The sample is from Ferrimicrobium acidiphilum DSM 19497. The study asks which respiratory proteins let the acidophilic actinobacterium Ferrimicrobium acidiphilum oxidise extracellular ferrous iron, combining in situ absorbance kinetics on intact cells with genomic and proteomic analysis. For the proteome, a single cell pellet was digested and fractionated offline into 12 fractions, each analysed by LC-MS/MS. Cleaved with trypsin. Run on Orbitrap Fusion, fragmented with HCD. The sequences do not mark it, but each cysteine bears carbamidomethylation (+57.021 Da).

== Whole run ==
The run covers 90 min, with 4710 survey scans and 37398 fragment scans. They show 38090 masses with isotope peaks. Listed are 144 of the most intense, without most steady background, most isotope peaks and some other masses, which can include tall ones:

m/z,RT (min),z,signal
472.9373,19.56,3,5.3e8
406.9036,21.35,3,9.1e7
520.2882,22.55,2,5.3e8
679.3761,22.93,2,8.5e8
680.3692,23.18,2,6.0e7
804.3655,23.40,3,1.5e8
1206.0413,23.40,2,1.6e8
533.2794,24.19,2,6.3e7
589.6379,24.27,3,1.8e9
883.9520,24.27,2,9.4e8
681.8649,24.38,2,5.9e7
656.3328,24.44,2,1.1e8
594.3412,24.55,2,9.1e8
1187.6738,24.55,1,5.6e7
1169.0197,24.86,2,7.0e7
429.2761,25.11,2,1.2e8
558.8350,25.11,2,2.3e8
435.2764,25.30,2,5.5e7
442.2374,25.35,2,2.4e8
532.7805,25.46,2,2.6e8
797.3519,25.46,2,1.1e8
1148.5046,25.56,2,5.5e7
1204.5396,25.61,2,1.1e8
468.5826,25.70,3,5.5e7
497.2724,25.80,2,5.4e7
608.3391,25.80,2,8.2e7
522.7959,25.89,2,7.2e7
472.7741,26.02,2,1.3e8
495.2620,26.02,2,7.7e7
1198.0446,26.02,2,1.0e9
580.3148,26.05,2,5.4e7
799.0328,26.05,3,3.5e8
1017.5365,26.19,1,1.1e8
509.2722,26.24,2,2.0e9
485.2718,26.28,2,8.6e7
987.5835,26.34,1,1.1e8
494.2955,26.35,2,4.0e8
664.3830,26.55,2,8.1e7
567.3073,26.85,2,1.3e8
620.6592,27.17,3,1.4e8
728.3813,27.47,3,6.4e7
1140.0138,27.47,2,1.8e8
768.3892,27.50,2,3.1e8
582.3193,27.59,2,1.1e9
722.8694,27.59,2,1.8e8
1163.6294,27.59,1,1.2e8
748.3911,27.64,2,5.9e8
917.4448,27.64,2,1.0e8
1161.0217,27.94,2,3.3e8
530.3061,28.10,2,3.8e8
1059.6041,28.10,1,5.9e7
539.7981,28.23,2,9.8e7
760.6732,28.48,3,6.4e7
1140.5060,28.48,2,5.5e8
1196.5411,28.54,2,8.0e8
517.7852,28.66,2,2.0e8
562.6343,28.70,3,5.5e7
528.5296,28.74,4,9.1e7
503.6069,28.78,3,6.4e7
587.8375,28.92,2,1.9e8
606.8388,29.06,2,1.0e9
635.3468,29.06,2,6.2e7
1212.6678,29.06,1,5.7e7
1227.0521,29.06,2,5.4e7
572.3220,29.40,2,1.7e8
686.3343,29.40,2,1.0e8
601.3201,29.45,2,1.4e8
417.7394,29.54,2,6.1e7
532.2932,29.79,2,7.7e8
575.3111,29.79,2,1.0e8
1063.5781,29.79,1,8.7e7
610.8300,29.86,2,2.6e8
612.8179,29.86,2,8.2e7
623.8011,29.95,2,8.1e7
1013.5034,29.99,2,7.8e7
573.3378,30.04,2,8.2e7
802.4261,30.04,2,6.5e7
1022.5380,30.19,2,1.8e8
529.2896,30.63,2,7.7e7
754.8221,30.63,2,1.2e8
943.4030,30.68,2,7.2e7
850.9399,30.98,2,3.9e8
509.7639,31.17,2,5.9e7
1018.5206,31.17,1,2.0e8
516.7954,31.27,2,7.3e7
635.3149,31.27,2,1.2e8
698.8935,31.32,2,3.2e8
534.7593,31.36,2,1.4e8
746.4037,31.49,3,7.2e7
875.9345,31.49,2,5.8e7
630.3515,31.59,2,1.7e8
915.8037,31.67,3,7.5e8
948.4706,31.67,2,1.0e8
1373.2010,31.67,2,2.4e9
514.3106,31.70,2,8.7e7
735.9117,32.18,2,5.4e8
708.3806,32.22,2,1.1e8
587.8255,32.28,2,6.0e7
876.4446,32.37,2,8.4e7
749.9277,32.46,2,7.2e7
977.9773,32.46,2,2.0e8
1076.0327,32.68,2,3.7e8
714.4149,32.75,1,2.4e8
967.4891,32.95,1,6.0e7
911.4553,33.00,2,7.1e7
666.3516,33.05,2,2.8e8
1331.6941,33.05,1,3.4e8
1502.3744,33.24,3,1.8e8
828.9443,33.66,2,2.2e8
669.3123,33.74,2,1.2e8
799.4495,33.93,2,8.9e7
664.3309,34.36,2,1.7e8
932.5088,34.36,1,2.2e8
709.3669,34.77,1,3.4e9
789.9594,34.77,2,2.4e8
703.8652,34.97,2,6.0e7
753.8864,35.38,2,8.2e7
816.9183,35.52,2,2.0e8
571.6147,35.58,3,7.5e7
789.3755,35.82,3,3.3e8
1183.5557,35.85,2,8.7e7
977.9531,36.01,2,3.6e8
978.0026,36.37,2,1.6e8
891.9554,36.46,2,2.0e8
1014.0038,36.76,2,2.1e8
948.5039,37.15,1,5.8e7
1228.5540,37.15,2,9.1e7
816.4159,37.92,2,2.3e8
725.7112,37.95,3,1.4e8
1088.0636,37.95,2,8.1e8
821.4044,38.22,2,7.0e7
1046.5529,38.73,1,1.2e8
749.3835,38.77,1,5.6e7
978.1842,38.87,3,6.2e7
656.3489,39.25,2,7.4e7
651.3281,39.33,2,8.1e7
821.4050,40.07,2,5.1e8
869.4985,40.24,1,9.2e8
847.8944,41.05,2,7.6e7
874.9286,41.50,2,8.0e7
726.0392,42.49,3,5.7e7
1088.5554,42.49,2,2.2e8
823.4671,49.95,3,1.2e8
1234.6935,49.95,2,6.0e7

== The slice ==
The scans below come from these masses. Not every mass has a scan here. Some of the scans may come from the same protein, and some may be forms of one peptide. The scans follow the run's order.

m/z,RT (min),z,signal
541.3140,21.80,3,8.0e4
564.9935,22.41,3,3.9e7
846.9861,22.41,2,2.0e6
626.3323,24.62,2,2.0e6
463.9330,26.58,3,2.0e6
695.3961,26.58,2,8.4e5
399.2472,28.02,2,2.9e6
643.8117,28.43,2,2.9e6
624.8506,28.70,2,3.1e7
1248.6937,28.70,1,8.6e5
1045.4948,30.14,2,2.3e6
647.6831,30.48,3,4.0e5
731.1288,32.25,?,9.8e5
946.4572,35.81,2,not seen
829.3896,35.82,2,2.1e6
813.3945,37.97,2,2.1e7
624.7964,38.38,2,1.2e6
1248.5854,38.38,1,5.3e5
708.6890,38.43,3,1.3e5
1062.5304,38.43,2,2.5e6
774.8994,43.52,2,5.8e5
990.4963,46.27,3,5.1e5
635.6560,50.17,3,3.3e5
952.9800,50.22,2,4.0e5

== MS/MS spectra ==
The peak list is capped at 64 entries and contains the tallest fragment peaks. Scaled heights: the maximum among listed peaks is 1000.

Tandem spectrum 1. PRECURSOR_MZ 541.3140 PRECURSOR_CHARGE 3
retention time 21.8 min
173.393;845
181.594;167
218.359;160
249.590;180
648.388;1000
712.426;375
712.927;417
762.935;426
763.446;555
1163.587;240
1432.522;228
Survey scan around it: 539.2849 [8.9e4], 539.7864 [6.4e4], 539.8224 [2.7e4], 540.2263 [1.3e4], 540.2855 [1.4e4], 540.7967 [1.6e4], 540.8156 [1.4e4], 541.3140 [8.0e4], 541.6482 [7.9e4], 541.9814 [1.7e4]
Best candidate: PTQPLRPIATTTPTK [0.60]
From: histidine kinase (mprB, A0A0D8FXP7), if the peptide is right
Annotated peaks: y12++ = 648.388; y13++ = 712.426; y13++ 13C = 712.927; y14++ = 762.935

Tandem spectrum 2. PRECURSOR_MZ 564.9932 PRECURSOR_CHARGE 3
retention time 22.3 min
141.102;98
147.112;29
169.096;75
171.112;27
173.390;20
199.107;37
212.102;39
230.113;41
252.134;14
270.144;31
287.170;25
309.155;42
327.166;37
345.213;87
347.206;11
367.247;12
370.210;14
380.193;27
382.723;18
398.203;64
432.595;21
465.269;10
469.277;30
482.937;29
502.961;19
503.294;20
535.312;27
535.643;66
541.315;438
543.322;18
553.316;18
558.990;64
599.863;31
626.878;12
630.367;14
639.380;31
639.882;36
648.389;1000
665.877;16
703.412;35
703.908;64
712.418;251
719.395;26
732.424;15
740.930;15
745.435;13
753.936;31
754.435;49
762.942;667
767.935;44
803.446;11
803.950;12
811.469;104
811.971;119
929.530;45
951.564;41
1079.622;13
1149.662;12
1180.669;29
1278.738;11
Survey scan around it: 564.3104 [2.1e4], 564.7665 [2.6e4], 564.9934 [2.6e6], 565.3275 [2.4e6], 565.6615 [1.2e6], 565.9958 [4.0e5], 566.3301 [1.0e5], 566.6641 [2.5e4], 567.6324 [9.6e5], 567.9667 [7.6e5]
Best candidate: APTQPLRPIATTTPTK [0.99]
From: histidine kinase (mprB, A0A0D8FXP7)
Annotated peaks: a2+ = 141.102; y1+ = 147.112; b2+ = 169.096; internal PT-CO = 171.112; internal PT = 199.107; internal TQ-H2O = 212.102; internal TQ = 230.113; b3-H2O+ = 252.134; b3+ = 270.144; internal PTQ-H2O = 309.155; internal PTQ = 327.166; y3+ = 345.213; internal PLR = 367.247; a4+ = 370.210; b4-H2O+ = 380.193; b7++ = 382.723; b4+ = 398.203; y9++ = 465.269; y15+++ = 541.315; y10++ = 543.322; p-H2O+++ = 558.990; y11++ = 599.863; y12-H2O++ = 639.380; y12-H2O++ 13C = 639.882; y12++ = 648.389; b13-H2O++ = 665.877; y13-H2O++ = 703.412; y13-NH3++ = 703.908; y13++ = 712.418; y7+ = 719.395; y14-H2O++ = 753.936; y14-NH3++ = 754.435; y14++ = 762.942; y15++ = 811.469; y15++ 13C = 811.971; y9+ = 929.530; y12-NH3+ = 1278.738

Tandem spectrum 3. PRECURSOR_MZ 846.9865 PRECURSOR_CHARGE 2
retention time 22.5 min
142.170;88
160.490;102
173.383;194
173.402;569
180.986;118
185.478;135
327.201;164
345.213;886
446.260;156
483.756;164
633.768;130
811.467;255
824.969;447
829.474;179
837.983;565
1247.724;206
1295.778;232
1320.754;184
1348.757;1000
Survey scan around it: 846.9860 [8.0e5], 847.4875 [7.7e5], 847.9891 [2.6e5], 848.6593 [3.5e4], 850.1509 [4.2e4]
Best candidate: APTQPLRPIATTTPTK [0.90]
From: histidine kinase (mprB, A0A0D8FXP7)
Annotated peaks: y3-H2O+ = 327.201; y3+ = 345.213; y4+ = 446.260; y15++ = 811.467; p-H2O++ = 837.983; y12+ = 1295.778; a13+ = 1320.754; b13+ = 1348.757

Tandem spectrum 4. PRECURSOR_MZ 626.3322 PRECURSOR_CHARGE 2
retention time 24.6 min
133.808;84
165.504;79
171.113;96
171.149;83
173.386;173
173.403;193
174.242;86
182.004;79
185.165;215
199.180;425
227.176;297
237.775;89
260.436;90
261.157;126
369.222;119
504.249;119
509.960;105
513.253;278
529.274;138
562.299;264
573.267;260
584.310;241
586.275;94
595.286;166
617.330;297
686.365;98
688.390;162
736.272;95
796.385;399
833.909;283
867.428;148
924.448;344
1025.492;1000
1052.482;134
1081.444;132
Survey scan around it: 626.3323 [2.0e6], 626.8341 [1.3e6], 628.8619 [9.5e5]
Best candidate: LLTGAGTYVDNK [0.90]
From: Carbon monoxide dehydrogenase large chain (cutL4, A0A0D8FQ56)
Annotated peaks: a2+ = 199.180; b2+ = 227.176; y2+ = 261.157; y10-H2O++ = 504.249; y10++ = 513.253; p-H2O++ = 617.330; y7+ = 796.385; y8+ = 867.428; y9+ = 924.448; y10+ = 1025.492

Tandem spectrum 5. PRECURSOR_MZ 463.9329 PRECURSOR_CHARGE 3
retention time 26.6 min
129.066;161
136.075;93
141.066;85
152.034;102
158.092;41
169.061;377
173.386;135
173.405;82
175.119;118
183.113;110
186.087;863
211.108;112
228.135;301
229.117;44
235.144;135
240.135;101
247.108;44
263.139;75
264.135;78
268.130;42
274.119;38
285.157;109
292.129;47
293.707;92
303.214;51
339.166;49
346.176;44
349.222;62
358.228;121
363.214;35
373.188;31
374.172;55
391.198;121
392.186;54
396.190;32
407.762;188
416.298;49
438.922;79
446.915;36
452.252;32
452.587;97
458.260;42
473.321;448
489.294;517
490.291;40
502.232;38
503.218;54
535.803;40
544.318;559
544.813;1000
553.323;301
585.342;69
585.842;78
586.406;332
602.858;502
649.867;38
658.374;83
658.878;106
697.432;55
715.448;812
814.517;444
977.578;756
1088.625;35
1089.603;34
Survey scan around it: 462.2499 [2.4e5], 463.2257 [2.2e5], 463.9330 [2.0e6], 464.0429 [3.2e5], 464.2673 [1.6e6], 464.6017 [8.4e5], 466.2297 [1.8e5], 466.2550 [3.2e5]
Best candidate: GQVQYVELGLKR [0.99]
From: Carbon monoxide dehydrogenase large chain (cutL4, A0A0D8FQ56)
Annotated peaks: Imm-Y = 136.075; a2+ = 158.092; b2-NH3+ = 169.061; y1+ = 175.119; b2+ = 186.087; internal VE-H2O = 211.108; internal QV = 228.135; internal VE = 229.117; internal YV-CO = 235.144; internal YV = 263.139; internal QY-CO = 264.135; b3-NH3+ = 268.130; b3+ = 285.157; internal QY = 292.129; y5++ = 293.707; y2+ = 303.214; y6-H2O++ = 349.222; y6++ = 358.228; internal YVE-H2O = 374.172; internal VQY = 391.198; internal YVE = 392.186; b4-NH3+ = 396.190; y7++ = 407.762; y3+ = 416.298; p-NH3+++ = 458.260; y4+ = 473.321; y8++ = 489.294; y9-H2O++ = 544.318; y9-NH3++ = 544.813; y9++ = 553.323; y5+ = 586.406; y10++ = 602.858; y11-NH3++ = 658.374; y11-NH3++ 13C = 658.878; y6-H2O+ = 697.432; y6+ = 715.448; y7+ = 814.517; y8+ = 977.578

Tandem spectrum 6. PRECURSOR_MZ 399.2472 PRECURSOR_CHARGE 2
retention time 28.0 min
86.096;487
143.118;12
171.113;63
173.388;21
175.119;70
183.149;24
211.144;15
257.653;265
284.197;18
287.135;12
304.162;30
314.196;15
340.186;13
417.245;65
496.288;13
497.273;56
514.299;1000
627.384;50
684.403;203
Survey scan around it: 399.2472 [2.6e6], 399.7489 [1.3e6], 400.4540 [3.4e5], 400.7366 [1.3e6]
Best candidate: LGIPLER [0.99]
From: Carbon monoxide dehydrogenase large chain (cutL4, A0A0D8FQ56)
Annotated peaks: Imm-L/I = 86.096; a2+ = 143.118; b2+ = 171.113; y1+ = 175.119; internal IP-CO = 183.149; internal IP = 211.144; y4++ = 257.653; b3+ = 284.197; y2-NH3+ = 287.135; y2+ = 304.162; y5++ = 314.196; internal PLE = 340.186; y3+ = 417.245; y4-H2O+ = 496.288; y4-NH3+ = 497.273; y4+ = 514.299; y5+ = 627.384; y6+ = 684.403

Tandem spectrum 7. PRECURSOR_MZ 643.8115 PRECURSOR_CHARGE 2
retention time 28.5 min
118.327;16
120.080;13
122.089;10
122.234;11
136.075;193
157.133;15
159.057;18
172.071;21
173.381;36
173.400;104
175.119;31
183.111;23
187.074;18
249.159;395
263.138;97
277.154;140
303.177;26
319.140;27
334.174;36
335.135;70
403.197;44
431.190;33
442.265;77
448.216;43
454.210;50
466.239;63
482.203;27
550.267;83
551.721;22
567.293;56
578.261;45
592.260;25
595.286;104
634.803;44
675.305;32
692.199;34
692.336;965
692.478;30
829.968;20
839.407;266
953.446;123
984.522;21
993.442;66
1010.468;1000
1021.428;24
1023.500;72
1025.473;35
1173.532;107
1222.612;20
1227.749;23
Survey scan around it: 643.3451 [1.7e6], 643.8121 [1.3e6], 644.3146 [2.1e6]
Best candidate: LYGNFPEYQR [0.99]
From: 4-(Hydroxymethyl)benzenesulfonate dehydrogenase TsaD1 (tsaD1, A0A0D8FVS9)
Annotated peaks: Imm-F = 120.080; Imm-Y = 136.075; internal GN = 172.071; y1+ = 175.119; a2+ = 249.159; b2+ = 277.154; y2+ = 303.177; internal GNF = 319.140; b3+ = 334.174; internal YGN = 335.135; b4-NH3+ = 431.190; b4+ = 448.216; y3+ = 466.239; internal YGNF = 482.203; a5+ = 567.293; b5-NH3+ = 578.261; b5+ = 595.286; p-H2O++ = 634.803; b6-NH3+ = 675.305; b6+ = 692.336; y6+ = 839.407; y7+ = 953.446; y8-NH3+ = 993.442; y8+ = 1010.468; y9+ = 1173.532

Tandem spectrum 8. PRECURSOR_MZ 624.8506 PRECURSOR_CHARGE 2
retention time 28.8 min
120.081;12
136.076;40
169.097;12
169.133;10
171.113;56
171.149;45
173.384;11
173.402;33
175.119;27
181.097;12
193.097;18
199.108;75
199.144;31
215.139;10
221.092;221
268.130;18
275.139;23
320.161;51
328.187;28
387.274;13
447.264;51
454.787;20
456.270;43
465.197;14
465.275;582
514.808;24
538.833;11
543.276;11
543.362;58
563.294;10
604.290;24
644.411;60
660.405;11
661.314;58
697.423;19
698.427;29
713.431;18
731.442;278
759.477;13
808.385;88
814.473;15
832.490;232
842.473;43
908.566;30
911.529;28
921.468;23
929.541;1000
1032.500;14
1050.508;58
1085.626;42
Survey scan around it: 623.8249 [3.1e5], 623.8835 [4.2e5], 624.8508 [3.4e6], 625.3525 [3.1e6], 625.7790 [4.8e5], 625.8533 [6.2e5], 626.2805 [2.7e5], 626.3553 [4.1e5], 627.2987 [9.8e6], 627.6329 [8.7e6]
Best candidate: YGVPTSTGVLVR [0.99]
From: Succinate--CoA ligase [ADP-forming] subunit beta (sucC, A0A0D8FTE7)
Annotated peaks: Imm-Y = 136.076; internal PT-CO = 171.113; y1+ = 175.119; internal PT-H2O = 181.097; a2+ = 193.097; internal PT = 199.108; b2+ = 221.092; b3+ = 320.161; y3+ = 387.274; y9-H2O++ = 456.270; y9++ = 465.275; y10++ = 514.808; internal PTSTGV = 543.276; y5+ = 543.362; y6+ = 644.411; y7-H2O+ = 713.431; y7+ = 731.442; y8-H2O+ = 814.473; y8+ = 832.490; y9-H2O+ = 911.529; y9+ = 929.541; y11+ = 1085.626

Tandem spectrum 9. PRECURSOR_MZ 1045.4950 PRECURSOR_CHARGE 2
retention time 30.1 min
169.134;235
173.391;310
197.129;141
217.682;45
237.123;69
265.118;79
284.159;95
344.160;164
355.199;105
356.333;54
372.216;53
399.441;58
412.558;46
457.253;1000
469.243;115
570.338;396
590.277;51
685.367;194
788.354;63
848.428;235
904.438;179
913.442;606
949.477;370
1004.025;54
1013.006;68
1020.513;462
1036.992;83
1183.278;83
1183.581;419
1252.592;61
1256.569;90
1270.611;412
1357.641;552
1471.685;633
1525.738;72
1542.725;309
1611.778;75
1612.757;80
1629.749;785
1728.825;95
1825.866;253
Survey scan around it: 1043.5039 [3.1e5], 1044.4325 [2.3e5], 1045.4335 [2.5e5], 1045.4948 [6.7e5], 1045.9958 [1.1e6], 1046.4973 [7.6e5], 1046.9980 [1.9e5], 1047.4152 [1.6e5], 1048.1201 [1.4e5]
Best candidate: YTPVSANSSYATYDIPGGAR [0.99]
From: Cytoskeleton protein RodZ-like C-terminal domain-containing protein (FEAC_01420, A0A0D8FY56)
Annotated peaks: internal PV-CO = 169.134; internal PV = 197.129; a2+ = 237.123; b2+ = 265.118; internal PVS = 284.159; b3-H2O+ = 344.160; internal PVSA = 355.199; y5+ = 457.253; internal PVSAN = 469.243; y6+ = 570.338; y7+ = 685.367; y8+ = 848.428; y18-H2O++ = 904.438; y18++ = 913.442; y9+ = 949.477; y10+ = 1020.513; p-NH3++ = 1036.992; y11+ = 1183.581; y12-H2O+ = 1252.592; y12+ = 1270.611; y13+ = 1357.641; y14+ = 1471.685; y15+ = 1542.725; y16+ = 1629.749; y17+ = 1728.825; y18+ = 1825.866

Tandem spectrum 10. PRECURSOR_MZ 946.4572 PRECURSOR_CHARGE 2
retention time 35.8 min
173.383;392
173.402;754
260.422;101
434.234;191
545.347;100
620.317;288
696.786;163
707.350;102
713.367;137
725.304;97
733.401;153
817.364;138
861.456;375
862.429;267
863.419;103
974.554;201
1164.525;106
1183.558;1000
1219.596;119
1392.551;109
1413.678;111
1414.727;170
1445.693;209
Best candidate: unknown

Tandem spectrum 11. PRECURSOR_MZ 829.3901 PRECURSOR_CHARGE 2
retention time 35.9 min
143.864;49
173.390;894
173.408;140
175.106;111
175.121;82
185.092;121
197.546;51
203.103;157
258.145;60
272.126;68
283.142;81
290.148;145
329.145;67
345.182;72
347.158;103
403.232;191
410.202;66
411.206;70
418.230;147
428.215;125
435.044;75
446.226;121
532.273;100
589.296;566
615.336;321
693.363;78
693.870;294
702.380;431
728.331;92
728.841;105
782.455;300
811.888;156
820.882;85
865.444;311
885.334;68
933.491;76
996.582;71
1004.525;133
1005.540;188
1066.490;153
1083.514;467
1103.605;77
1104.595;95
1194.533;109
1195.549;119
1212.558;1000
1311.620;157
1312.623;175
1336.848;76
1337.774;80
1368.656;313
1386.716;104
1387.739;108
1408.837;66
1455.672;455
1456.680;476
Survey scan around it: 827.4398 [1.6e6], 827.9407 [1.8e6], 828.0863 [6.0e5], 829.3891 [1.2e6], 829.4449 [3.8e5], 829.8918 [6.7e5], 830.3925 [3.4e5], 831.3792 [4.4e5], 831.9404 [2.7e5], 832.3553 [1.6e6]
Best candidate: TTSGVEW(diox)YLGEIDR [0.90]
From: 4-(Hydroxymethyl)benzenesulfonate dehydrogenase TsaD1 (tsaD1, A0A0D8FVS9)
Annotated peaks: a2+ = 175.106; y1+ = 175.121; b2-H2O+ = 185.092; b2+ = 203.103; b3-H2O+ = 272.126; y2+ = 290.148; b4-H2O+ = 329.145; b4+ = 347.158; y3+ = 403.232; a5+ = 418.230; b5-H2O+ = 428.215; b5+ = 446.226; y4+ = 532.273; y5+ = 589.296; y6+ = 702.380; p-NH3++ = 820.882; y7+ = 865.444; y8-NH3+ = 1066.490; y8+ = 1083.514; y9-H2O+ = 1194.533; y9+ = 1212.558; y10+ = 1311.620; y10+ 13C = 1312.623; y12+ = 1455.672; y12+ 13C = 1456.680

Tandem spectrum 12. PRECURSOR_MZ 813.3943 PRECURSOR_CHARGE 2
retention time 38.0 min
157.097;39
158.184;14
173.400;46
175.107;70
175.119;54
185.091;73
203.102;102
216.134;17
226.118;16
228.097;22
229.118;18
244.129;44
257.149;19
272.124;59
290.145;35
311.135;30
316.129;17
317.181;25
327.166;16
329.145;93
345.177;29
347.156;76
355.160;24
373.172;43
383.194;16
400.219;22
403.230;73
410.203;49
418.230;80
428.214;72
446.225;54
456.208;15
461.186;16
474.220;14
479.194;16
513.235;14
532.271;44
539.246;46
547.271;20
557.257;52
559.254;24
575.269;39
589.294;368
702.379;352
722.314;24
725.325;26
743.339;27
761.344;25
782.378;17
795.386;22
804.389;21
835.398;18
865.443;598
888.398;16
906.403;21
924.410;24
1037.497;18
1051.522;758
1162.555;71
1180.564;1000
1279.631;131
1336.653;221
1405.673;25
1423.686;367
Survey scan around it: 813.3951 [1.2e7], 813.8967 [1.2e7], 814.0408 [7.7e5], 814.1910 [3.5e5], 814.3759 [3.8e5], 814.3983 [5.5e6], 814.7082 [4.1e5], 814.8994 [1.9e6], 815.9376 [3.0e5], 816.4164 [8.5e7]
Against scan 11, the neutral mass is about 31.99 Da lighter. The peaks in common include that scan's b5+, y1+, y2+, y3+, y4+, y5+, y6+ and y7+. Moved by the same mass: scan 11's y8+ to 1051.522, y9+ to 1180.564, y10+ to 1279.631, y12+ to 1423.686.
Best candidate: TTSGVEWYLGEIDR [0.99]
From: 4-(Hydroxymethyl)benzenesulfonate dehydrogenase TsaD1 (tsaD1, A0A0D8FVS9)
Annotated peaks: internal GV = 157.097; a2+ = 175.107; y1+ = 175.119; b2-H2O+ = 185.091; b2+ = 203.102; internal SGV-H2O = 226.118; internal VE = 229.118; internal SGV = 244.129; b3-H2O+ = 272.124; y2+ = 290.145; internal EW = 316.129; b4-H2O+ = 329.145; internal TSGV = 345.177; b4+ = 347.156; internal SGVE = 373.172; y3+ = 403.230; a5+ = 418.230; b5-H2O+ = 428.214; b5+ = 446.225; internal EWY-H2O = 461.186; internal EWY = 479.194; y4+ = 532.271; a6+ = 547.271; b6-H2O+ = 557.257; b6+ = 575.269; y5+ = 589.294; y6+ = 702.379; b7-H2O+ = 743.339; b7+ = 761.344; p-H2O++ = 804.389; y7+ = 865.443; b8-H2O+ = 906.403; b8+ = 924.410; b9+ = 1037.497; y8+ = 1051.522; y9-H2O+ = 1162.555; y9+ = 1180.564; y10+ = 1279.631; b12+ = 1336.653; y12-H2O+ = 1405.673; y12+ = 1423.686

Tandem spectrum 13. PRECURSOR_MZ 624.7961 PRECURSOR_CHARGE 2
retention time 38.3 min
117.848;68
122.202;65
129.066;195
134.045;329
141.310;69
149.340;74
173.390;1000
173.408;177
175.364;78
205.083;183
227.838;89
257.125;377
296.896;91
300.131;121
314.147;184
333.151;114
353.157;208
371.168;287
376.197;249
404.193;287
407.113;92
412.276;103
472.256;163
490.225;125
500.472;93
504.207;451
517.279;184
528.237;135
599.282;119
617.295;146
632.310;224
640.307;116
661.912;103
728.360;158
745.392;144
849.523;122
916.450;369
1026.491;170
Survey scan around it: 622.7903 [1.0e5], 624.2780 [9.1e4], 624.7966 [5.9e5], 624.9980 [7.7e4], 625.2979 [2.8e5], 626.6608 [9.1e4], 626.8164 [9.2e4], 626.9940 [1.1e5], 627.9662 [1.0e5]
Best candidate: AANFLDLGGGAGAD [0.99]
From: Succinate--CoA ligase [ADP-forming] subunit beta (sucC, A0A0D8FTE7)
Annotated peaks: internal GA = 129.066; y1+ = 134.045; y2+ = 205.083; b3+ = 257.125; a4+ = 376.197; b4+ = 404.193; y7+ = 504.207; b5+ = 517.279; y8-H2O+ = 599.282; y8+ = 617.295; b6+ = 632.310; b7-NH3+ = 728.360; b7+ = 745.392; b10+ = 916.450; b12-H2O+ = 1026.491

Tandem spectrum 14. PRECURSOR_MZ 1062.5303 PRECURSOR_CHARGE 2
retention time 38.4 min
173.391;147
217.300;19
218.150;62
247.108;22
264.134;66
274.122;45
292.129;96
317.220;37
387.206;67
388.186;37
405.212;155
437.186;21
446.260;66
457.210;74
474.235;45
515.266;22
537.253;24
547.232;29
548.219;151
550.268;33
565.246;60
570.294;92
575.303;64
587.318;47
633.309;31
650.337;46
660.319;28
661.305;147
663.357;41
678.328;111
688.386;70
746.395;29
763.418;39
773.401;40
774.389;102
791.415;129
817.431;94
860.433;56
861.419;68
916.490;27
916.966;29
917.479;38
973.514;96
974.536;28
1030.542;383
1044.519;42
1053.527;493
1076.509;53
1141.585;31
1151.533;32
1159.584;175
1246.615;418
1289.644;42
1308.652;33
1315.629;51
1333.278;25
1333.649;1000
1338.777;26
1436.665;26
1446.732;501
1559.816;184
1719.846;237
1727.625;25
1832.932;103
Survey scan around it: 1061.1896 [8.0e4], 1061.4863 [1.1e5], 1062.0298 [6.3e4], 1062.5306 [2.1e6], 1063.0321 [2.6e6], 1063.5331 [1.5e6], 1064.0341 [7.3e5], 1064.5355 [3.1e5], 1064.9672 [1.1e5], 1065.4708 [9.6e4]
Best candidate: QYLCLLSSEGGVEIEEVAK [0.99]
From: Succinate--CoA ligase [ADP-forming] subunit beta (sucC, A0A0D8FTE7)
Annotated peaks: y2+ = 218.150; a2+ = 264.134; b2-H2O+ = 274.122; b2+ = 292.129; y3+ = 317.220; b3-H2O+ = 387.206; b3-NH3+ = 388.186; b3+ = 405.212; internal YLC = 437.186; y4+ = 446.260; internal CLLS = 474.235; a4+ = 537.253; b4-H2O+ = 547.232; b4-NH3+ = 548.219; internal YLCL = 550.268; b4+ = 565.246; y5+ = 575.303; a5+ = 650.337; b5-H2O+ = 660.319; b5-NH3+ = 661.305; b5+ = 678.328; y6+ = 688.386; a6+ = 763.418; b6-H2O+ = 773.401; b6-NH3+ = 774.389; b6+ = 791.415; y7+ = 817.431; y16++ = 860.433; b7-NH3+ = 861.419; y8+ = 916.490; y17++ = 916.966; y9+ = 973.514; y10+ = 1030.542; p-H2O++ = 1053.527; b9-H2O+ = 1076.509; b10+ = 1151.533; y11+ = 1159.584; y12+ = 1246.615; y13-H2O+ = 1315.629; y13+ = 1333.649; b13+ = 1436.665; y14+ = 1446.732; y15+ = 1559.816; y16+ = 1719.846; y17+ = 1832.932

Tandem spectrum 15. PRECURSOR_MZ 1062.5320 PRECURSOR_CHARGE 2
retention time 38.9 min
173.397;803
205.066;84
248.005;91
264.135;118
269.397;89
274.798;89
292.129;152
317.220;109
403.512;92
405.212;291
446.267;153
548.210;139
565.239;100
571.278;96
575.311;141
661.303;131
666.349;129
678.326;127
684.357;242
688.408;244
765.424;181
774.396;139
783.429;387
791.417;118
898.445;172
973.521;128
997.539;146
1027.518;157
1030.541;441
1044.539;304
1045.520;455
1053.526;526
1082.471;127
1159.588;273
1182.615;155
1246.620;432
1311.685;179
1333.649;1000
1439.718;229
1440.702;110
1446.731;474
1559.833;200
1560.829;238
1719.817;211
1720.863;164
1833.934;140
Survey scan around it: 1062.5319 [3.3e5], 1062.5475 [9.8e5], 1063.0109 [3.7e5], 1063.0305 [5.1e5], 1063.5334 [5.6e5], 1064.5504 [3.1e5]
The same precursor as scan 14 and at about the same time. The peaks in common include scan 14's y9+, y10+, y11+, y12+, y13+, y14+, y15+ and y16+.
Best candidate: QYLCLLSSEGGVEIEEVAK [0.99]
From: Succinate--CoA ligase [ADP-forming] subunit beta (sucC, A0A0D8FTE7)
Annotated peaks: a2+ = 264.135; b2+ = 292.129; y3+ = 317.220; b3+ = 405.212; y4+ = 446.267; b4-NH3+ = 548.210; b4+ = 565.239; y5+ = 575.311; b5-NH3+ = 661.303; b5+ = 678.326; b6-NH3+ = 774.396; b6+ = 791.417; y9+ = 973.521; y10+ = 1030.541; p-H2O++ = 1053.526; y11+ = 1159.588; y12+ = 1246.620; y13+ = 1333.649; y14+ = 1446.731; y15+ = 1559.833; y15+ 13C = 1560.829; y16+ = 1719.817

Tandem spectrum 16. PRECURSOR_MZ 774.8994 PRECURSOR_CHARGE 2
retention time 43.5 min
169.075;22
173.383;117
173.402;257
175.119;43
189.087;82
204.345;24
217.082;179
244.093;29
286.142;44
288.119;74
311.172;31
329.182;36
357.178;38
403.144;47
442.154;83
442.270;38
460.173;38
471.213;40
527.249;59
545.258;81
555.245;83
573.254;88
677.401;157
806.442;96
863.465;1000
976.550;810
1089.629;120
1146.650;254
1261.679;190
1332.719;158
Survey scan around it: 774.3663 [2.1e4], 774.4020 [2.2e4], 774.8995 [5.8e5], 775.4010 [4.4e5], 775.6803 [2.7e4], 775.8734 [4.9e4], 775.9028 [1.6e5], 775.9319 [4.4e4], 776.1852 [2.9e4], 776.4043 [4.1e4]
Best candidate: SEAN(deam)GLLGEFELIR [0.99]
From: D-amino acid dehydrogenase small subunit (dadA, A0A0D8FRL8)
Annotated peaks: y1+ = 175.119; a2+ = 189.087; b2+ = 217.082; internal AN(deam)G = 244.093; internal N(deam)GL = 286.142; b3+ = 288.119; internal AN(deam)GL = 357.178; b4+ = 403.144; b5-H2O+ = 442.154; b5+ = 460.173; a6+ = 545.258; b6-H2O+ = 555.245; b6+ = 573.254; y5+ = 677.401; y6+ = 806.442; y7+ = 863.465; y8+ = 976.550; y9+ = 1089.629; y10+ = 1146.650; y11+ = 1261.679; y12+ = 1332.719

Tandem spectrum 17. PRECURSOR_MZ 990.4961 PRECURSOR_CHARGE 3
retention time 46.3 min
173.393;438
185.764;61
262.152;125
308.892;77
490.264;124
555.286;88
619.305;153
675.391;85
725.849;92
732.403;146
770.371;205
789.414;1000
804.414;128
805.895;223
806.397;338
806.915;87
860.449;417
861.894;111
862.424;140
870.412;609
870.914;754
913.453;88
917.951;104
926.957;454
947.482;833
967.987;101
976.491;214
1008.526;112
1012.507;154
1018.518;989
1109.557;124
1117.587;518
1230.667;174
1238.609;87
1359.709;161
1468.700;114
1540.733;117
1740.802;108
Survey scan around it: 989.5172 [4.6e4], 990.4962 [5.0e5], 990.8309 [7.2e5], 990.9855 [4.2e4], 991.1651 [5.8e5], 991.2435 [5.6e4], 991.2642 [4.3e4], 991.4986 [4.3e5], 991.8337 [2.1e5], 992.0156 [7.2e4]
Best candidate: VHIDPLEGFTETEAAQ(deam)LVASAGIEEVSR [0.99]
From: Succinate--CoA ligase [ADP-forming] subunit beta (sucC, A0A0D8FTE7)
Annotated peaks: y2+ = 262.152; y4+ = 490.264; b10++ = 555.286; y5+ = 619.305; b6+ = 675.391; b13-H2O++ = 725.849; b14++ = 770.371; y7+ = 789.414; b15++ = 805.895; b15++ 13C = 806.397; y16-H2O++ = 806.915; y8+ = 860.449; b16-NH3++ = 861.894; b16++ = 870.412; b16++ 13C = 870.914; b17-H2O++ = 917.951; b17++ = 926.957; y9+ = 947.482; b18-NH3++ = 967.987; b18++ = 976.491; b9+ = 1008.526; y10+ = 1018.518; b10+ = 1109.557; y11+ = 1117.587; y12+ = 1230.667; b11+ = 1238.609; y13+ = 1359.709; b13+ = 1468.700

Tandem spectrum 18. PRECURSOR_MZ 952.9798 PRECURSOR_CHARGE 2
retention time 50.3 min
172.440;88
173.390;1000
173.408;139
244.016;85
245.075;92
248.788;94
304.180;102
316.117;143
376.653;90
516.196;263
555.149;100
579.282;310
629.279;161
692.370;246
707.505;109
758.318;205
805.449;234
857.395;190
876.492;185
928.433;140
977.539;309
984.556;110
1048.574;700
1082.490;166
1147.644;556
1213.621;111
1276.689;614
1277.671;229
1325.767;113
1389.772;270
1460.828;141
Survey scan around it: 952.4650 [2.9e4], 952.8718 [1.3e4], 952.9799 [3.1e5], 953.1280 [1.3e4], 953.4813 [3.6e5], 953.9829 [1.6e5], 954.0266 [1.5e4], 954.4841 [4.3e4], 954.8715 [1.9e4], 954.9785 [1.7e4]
Best candidate: DEAEALEVATAILGM(ox)DIK [0.99]
From: Succinate--CoA ligase [ADP-forming] subunit beta (sucC, A0A0D8FTE7)
Annotated peaks: b2+ = 245.075; b3+ = 316.117; b5+ = 516.196; y5+ = 579.282; b6+ = 629.279; y6+ = 692.370; b7+ = 758.318; y7+ = 805.449; b8+ = 857.395; y8+ = 876.492; b9+ = 928.433; y9+ = 977.539; y10+ = 1048.574; b11-H2O+ = 1082.490; y11+ = 1147.644; b12+ = 1213.621; y12+ = 1276.689; y13-CH4SO+ = 1325.767; y13+ = 1389.772; y14+ = 1460.828

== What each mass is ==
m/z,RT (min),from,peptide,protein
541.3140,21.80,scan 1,PTQPLRPIATTTPTK (uncertain),"mprB, if the peptide is right"
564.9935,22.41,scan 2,APTQPLRPIATTTPTK,mprB
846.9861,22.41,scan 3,APTQPLRPIATTTPTK,mprB
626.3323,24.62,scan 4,LLTGAGTYVDNK,cutL4
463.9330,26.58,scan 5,GQVQYVELGLKR,cutL4
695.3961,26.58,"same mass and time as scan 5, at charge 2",GQVQYVELGLKR,cutL4
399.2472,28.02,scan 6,LGIPLER,cutL4
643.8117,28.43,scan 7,LYGNFPEYQR,tsaD1
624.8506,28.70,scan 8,YGVPTSTGVLVR,sucC
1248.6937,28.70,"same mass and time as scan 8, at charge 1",YGVPTSTGVLVR,sucC
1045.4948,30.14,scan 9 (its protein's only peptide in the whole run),YTPVSANSSYATYDIPGGAR,Cytoskeleton protein RodZ-like C-terminal domain-containing protein (A0A0D8FY56) (rests on one peptide)
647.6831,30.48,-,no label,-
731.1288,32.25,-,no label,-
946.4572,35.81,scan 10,no label,-
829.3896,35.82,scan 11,TTSGVEW(diox)YLGEIDR,tsaD1
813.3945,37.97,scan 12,TTSGVEWYLGEIDR,tsaD1
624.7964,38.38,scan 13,AANFLDLGGGAGAD,sucC
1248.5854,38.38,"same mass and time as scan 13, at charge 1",AANFLDLGGGAGAD,sucC
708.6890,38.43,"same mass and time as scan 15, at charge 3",QYLCLLSSEGGVEIEEVAK,sucC
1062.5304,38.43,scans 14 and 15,QYLCLLSSEGGVEIEEVAK,sucC
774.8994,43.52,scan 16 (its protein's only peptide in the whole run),SEAN(deam)GLLGEFELIR,dadA (rests on one peptide)
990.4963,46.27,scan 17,VHIDPLEGFTETEAAQ(deam)LVASAGIEEVSR,sucC
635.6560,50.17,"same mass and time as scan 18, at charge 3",DEAEALEVATAILGM(ox)DIK,sucC
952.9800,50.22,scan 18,DEAEALEVATAILGM(ox)DIK,sucC

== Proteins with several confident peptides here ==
- Scans 4, 5 and 6: 3 peptides of Carbon monoxide dehydrogenase large chain (cutL4, A0A0D8FQ56). These scans cover residues 18-29, 286-297 and 500-506 of its 792 residues.
- Scans 7, 11 and 12: 2 peptides of 4-(Hydroxymethyl)benzenesulfonate dehydrogenase TsaD1 (tsaD1, A0A0D8FVS9). These scans cover residues 128-141 and 498-507 of its 512 residues.
- Scans 8, 13, 14, 15, 17 and 18: 5 peptides of Succinate--CoA ligase [ADP-forming] subunit beta (sucC, A0A0D8FTE7). These scans cover residues 15-26, 64-81, 112-130, 139-166 and 275-288 of its 383 residues.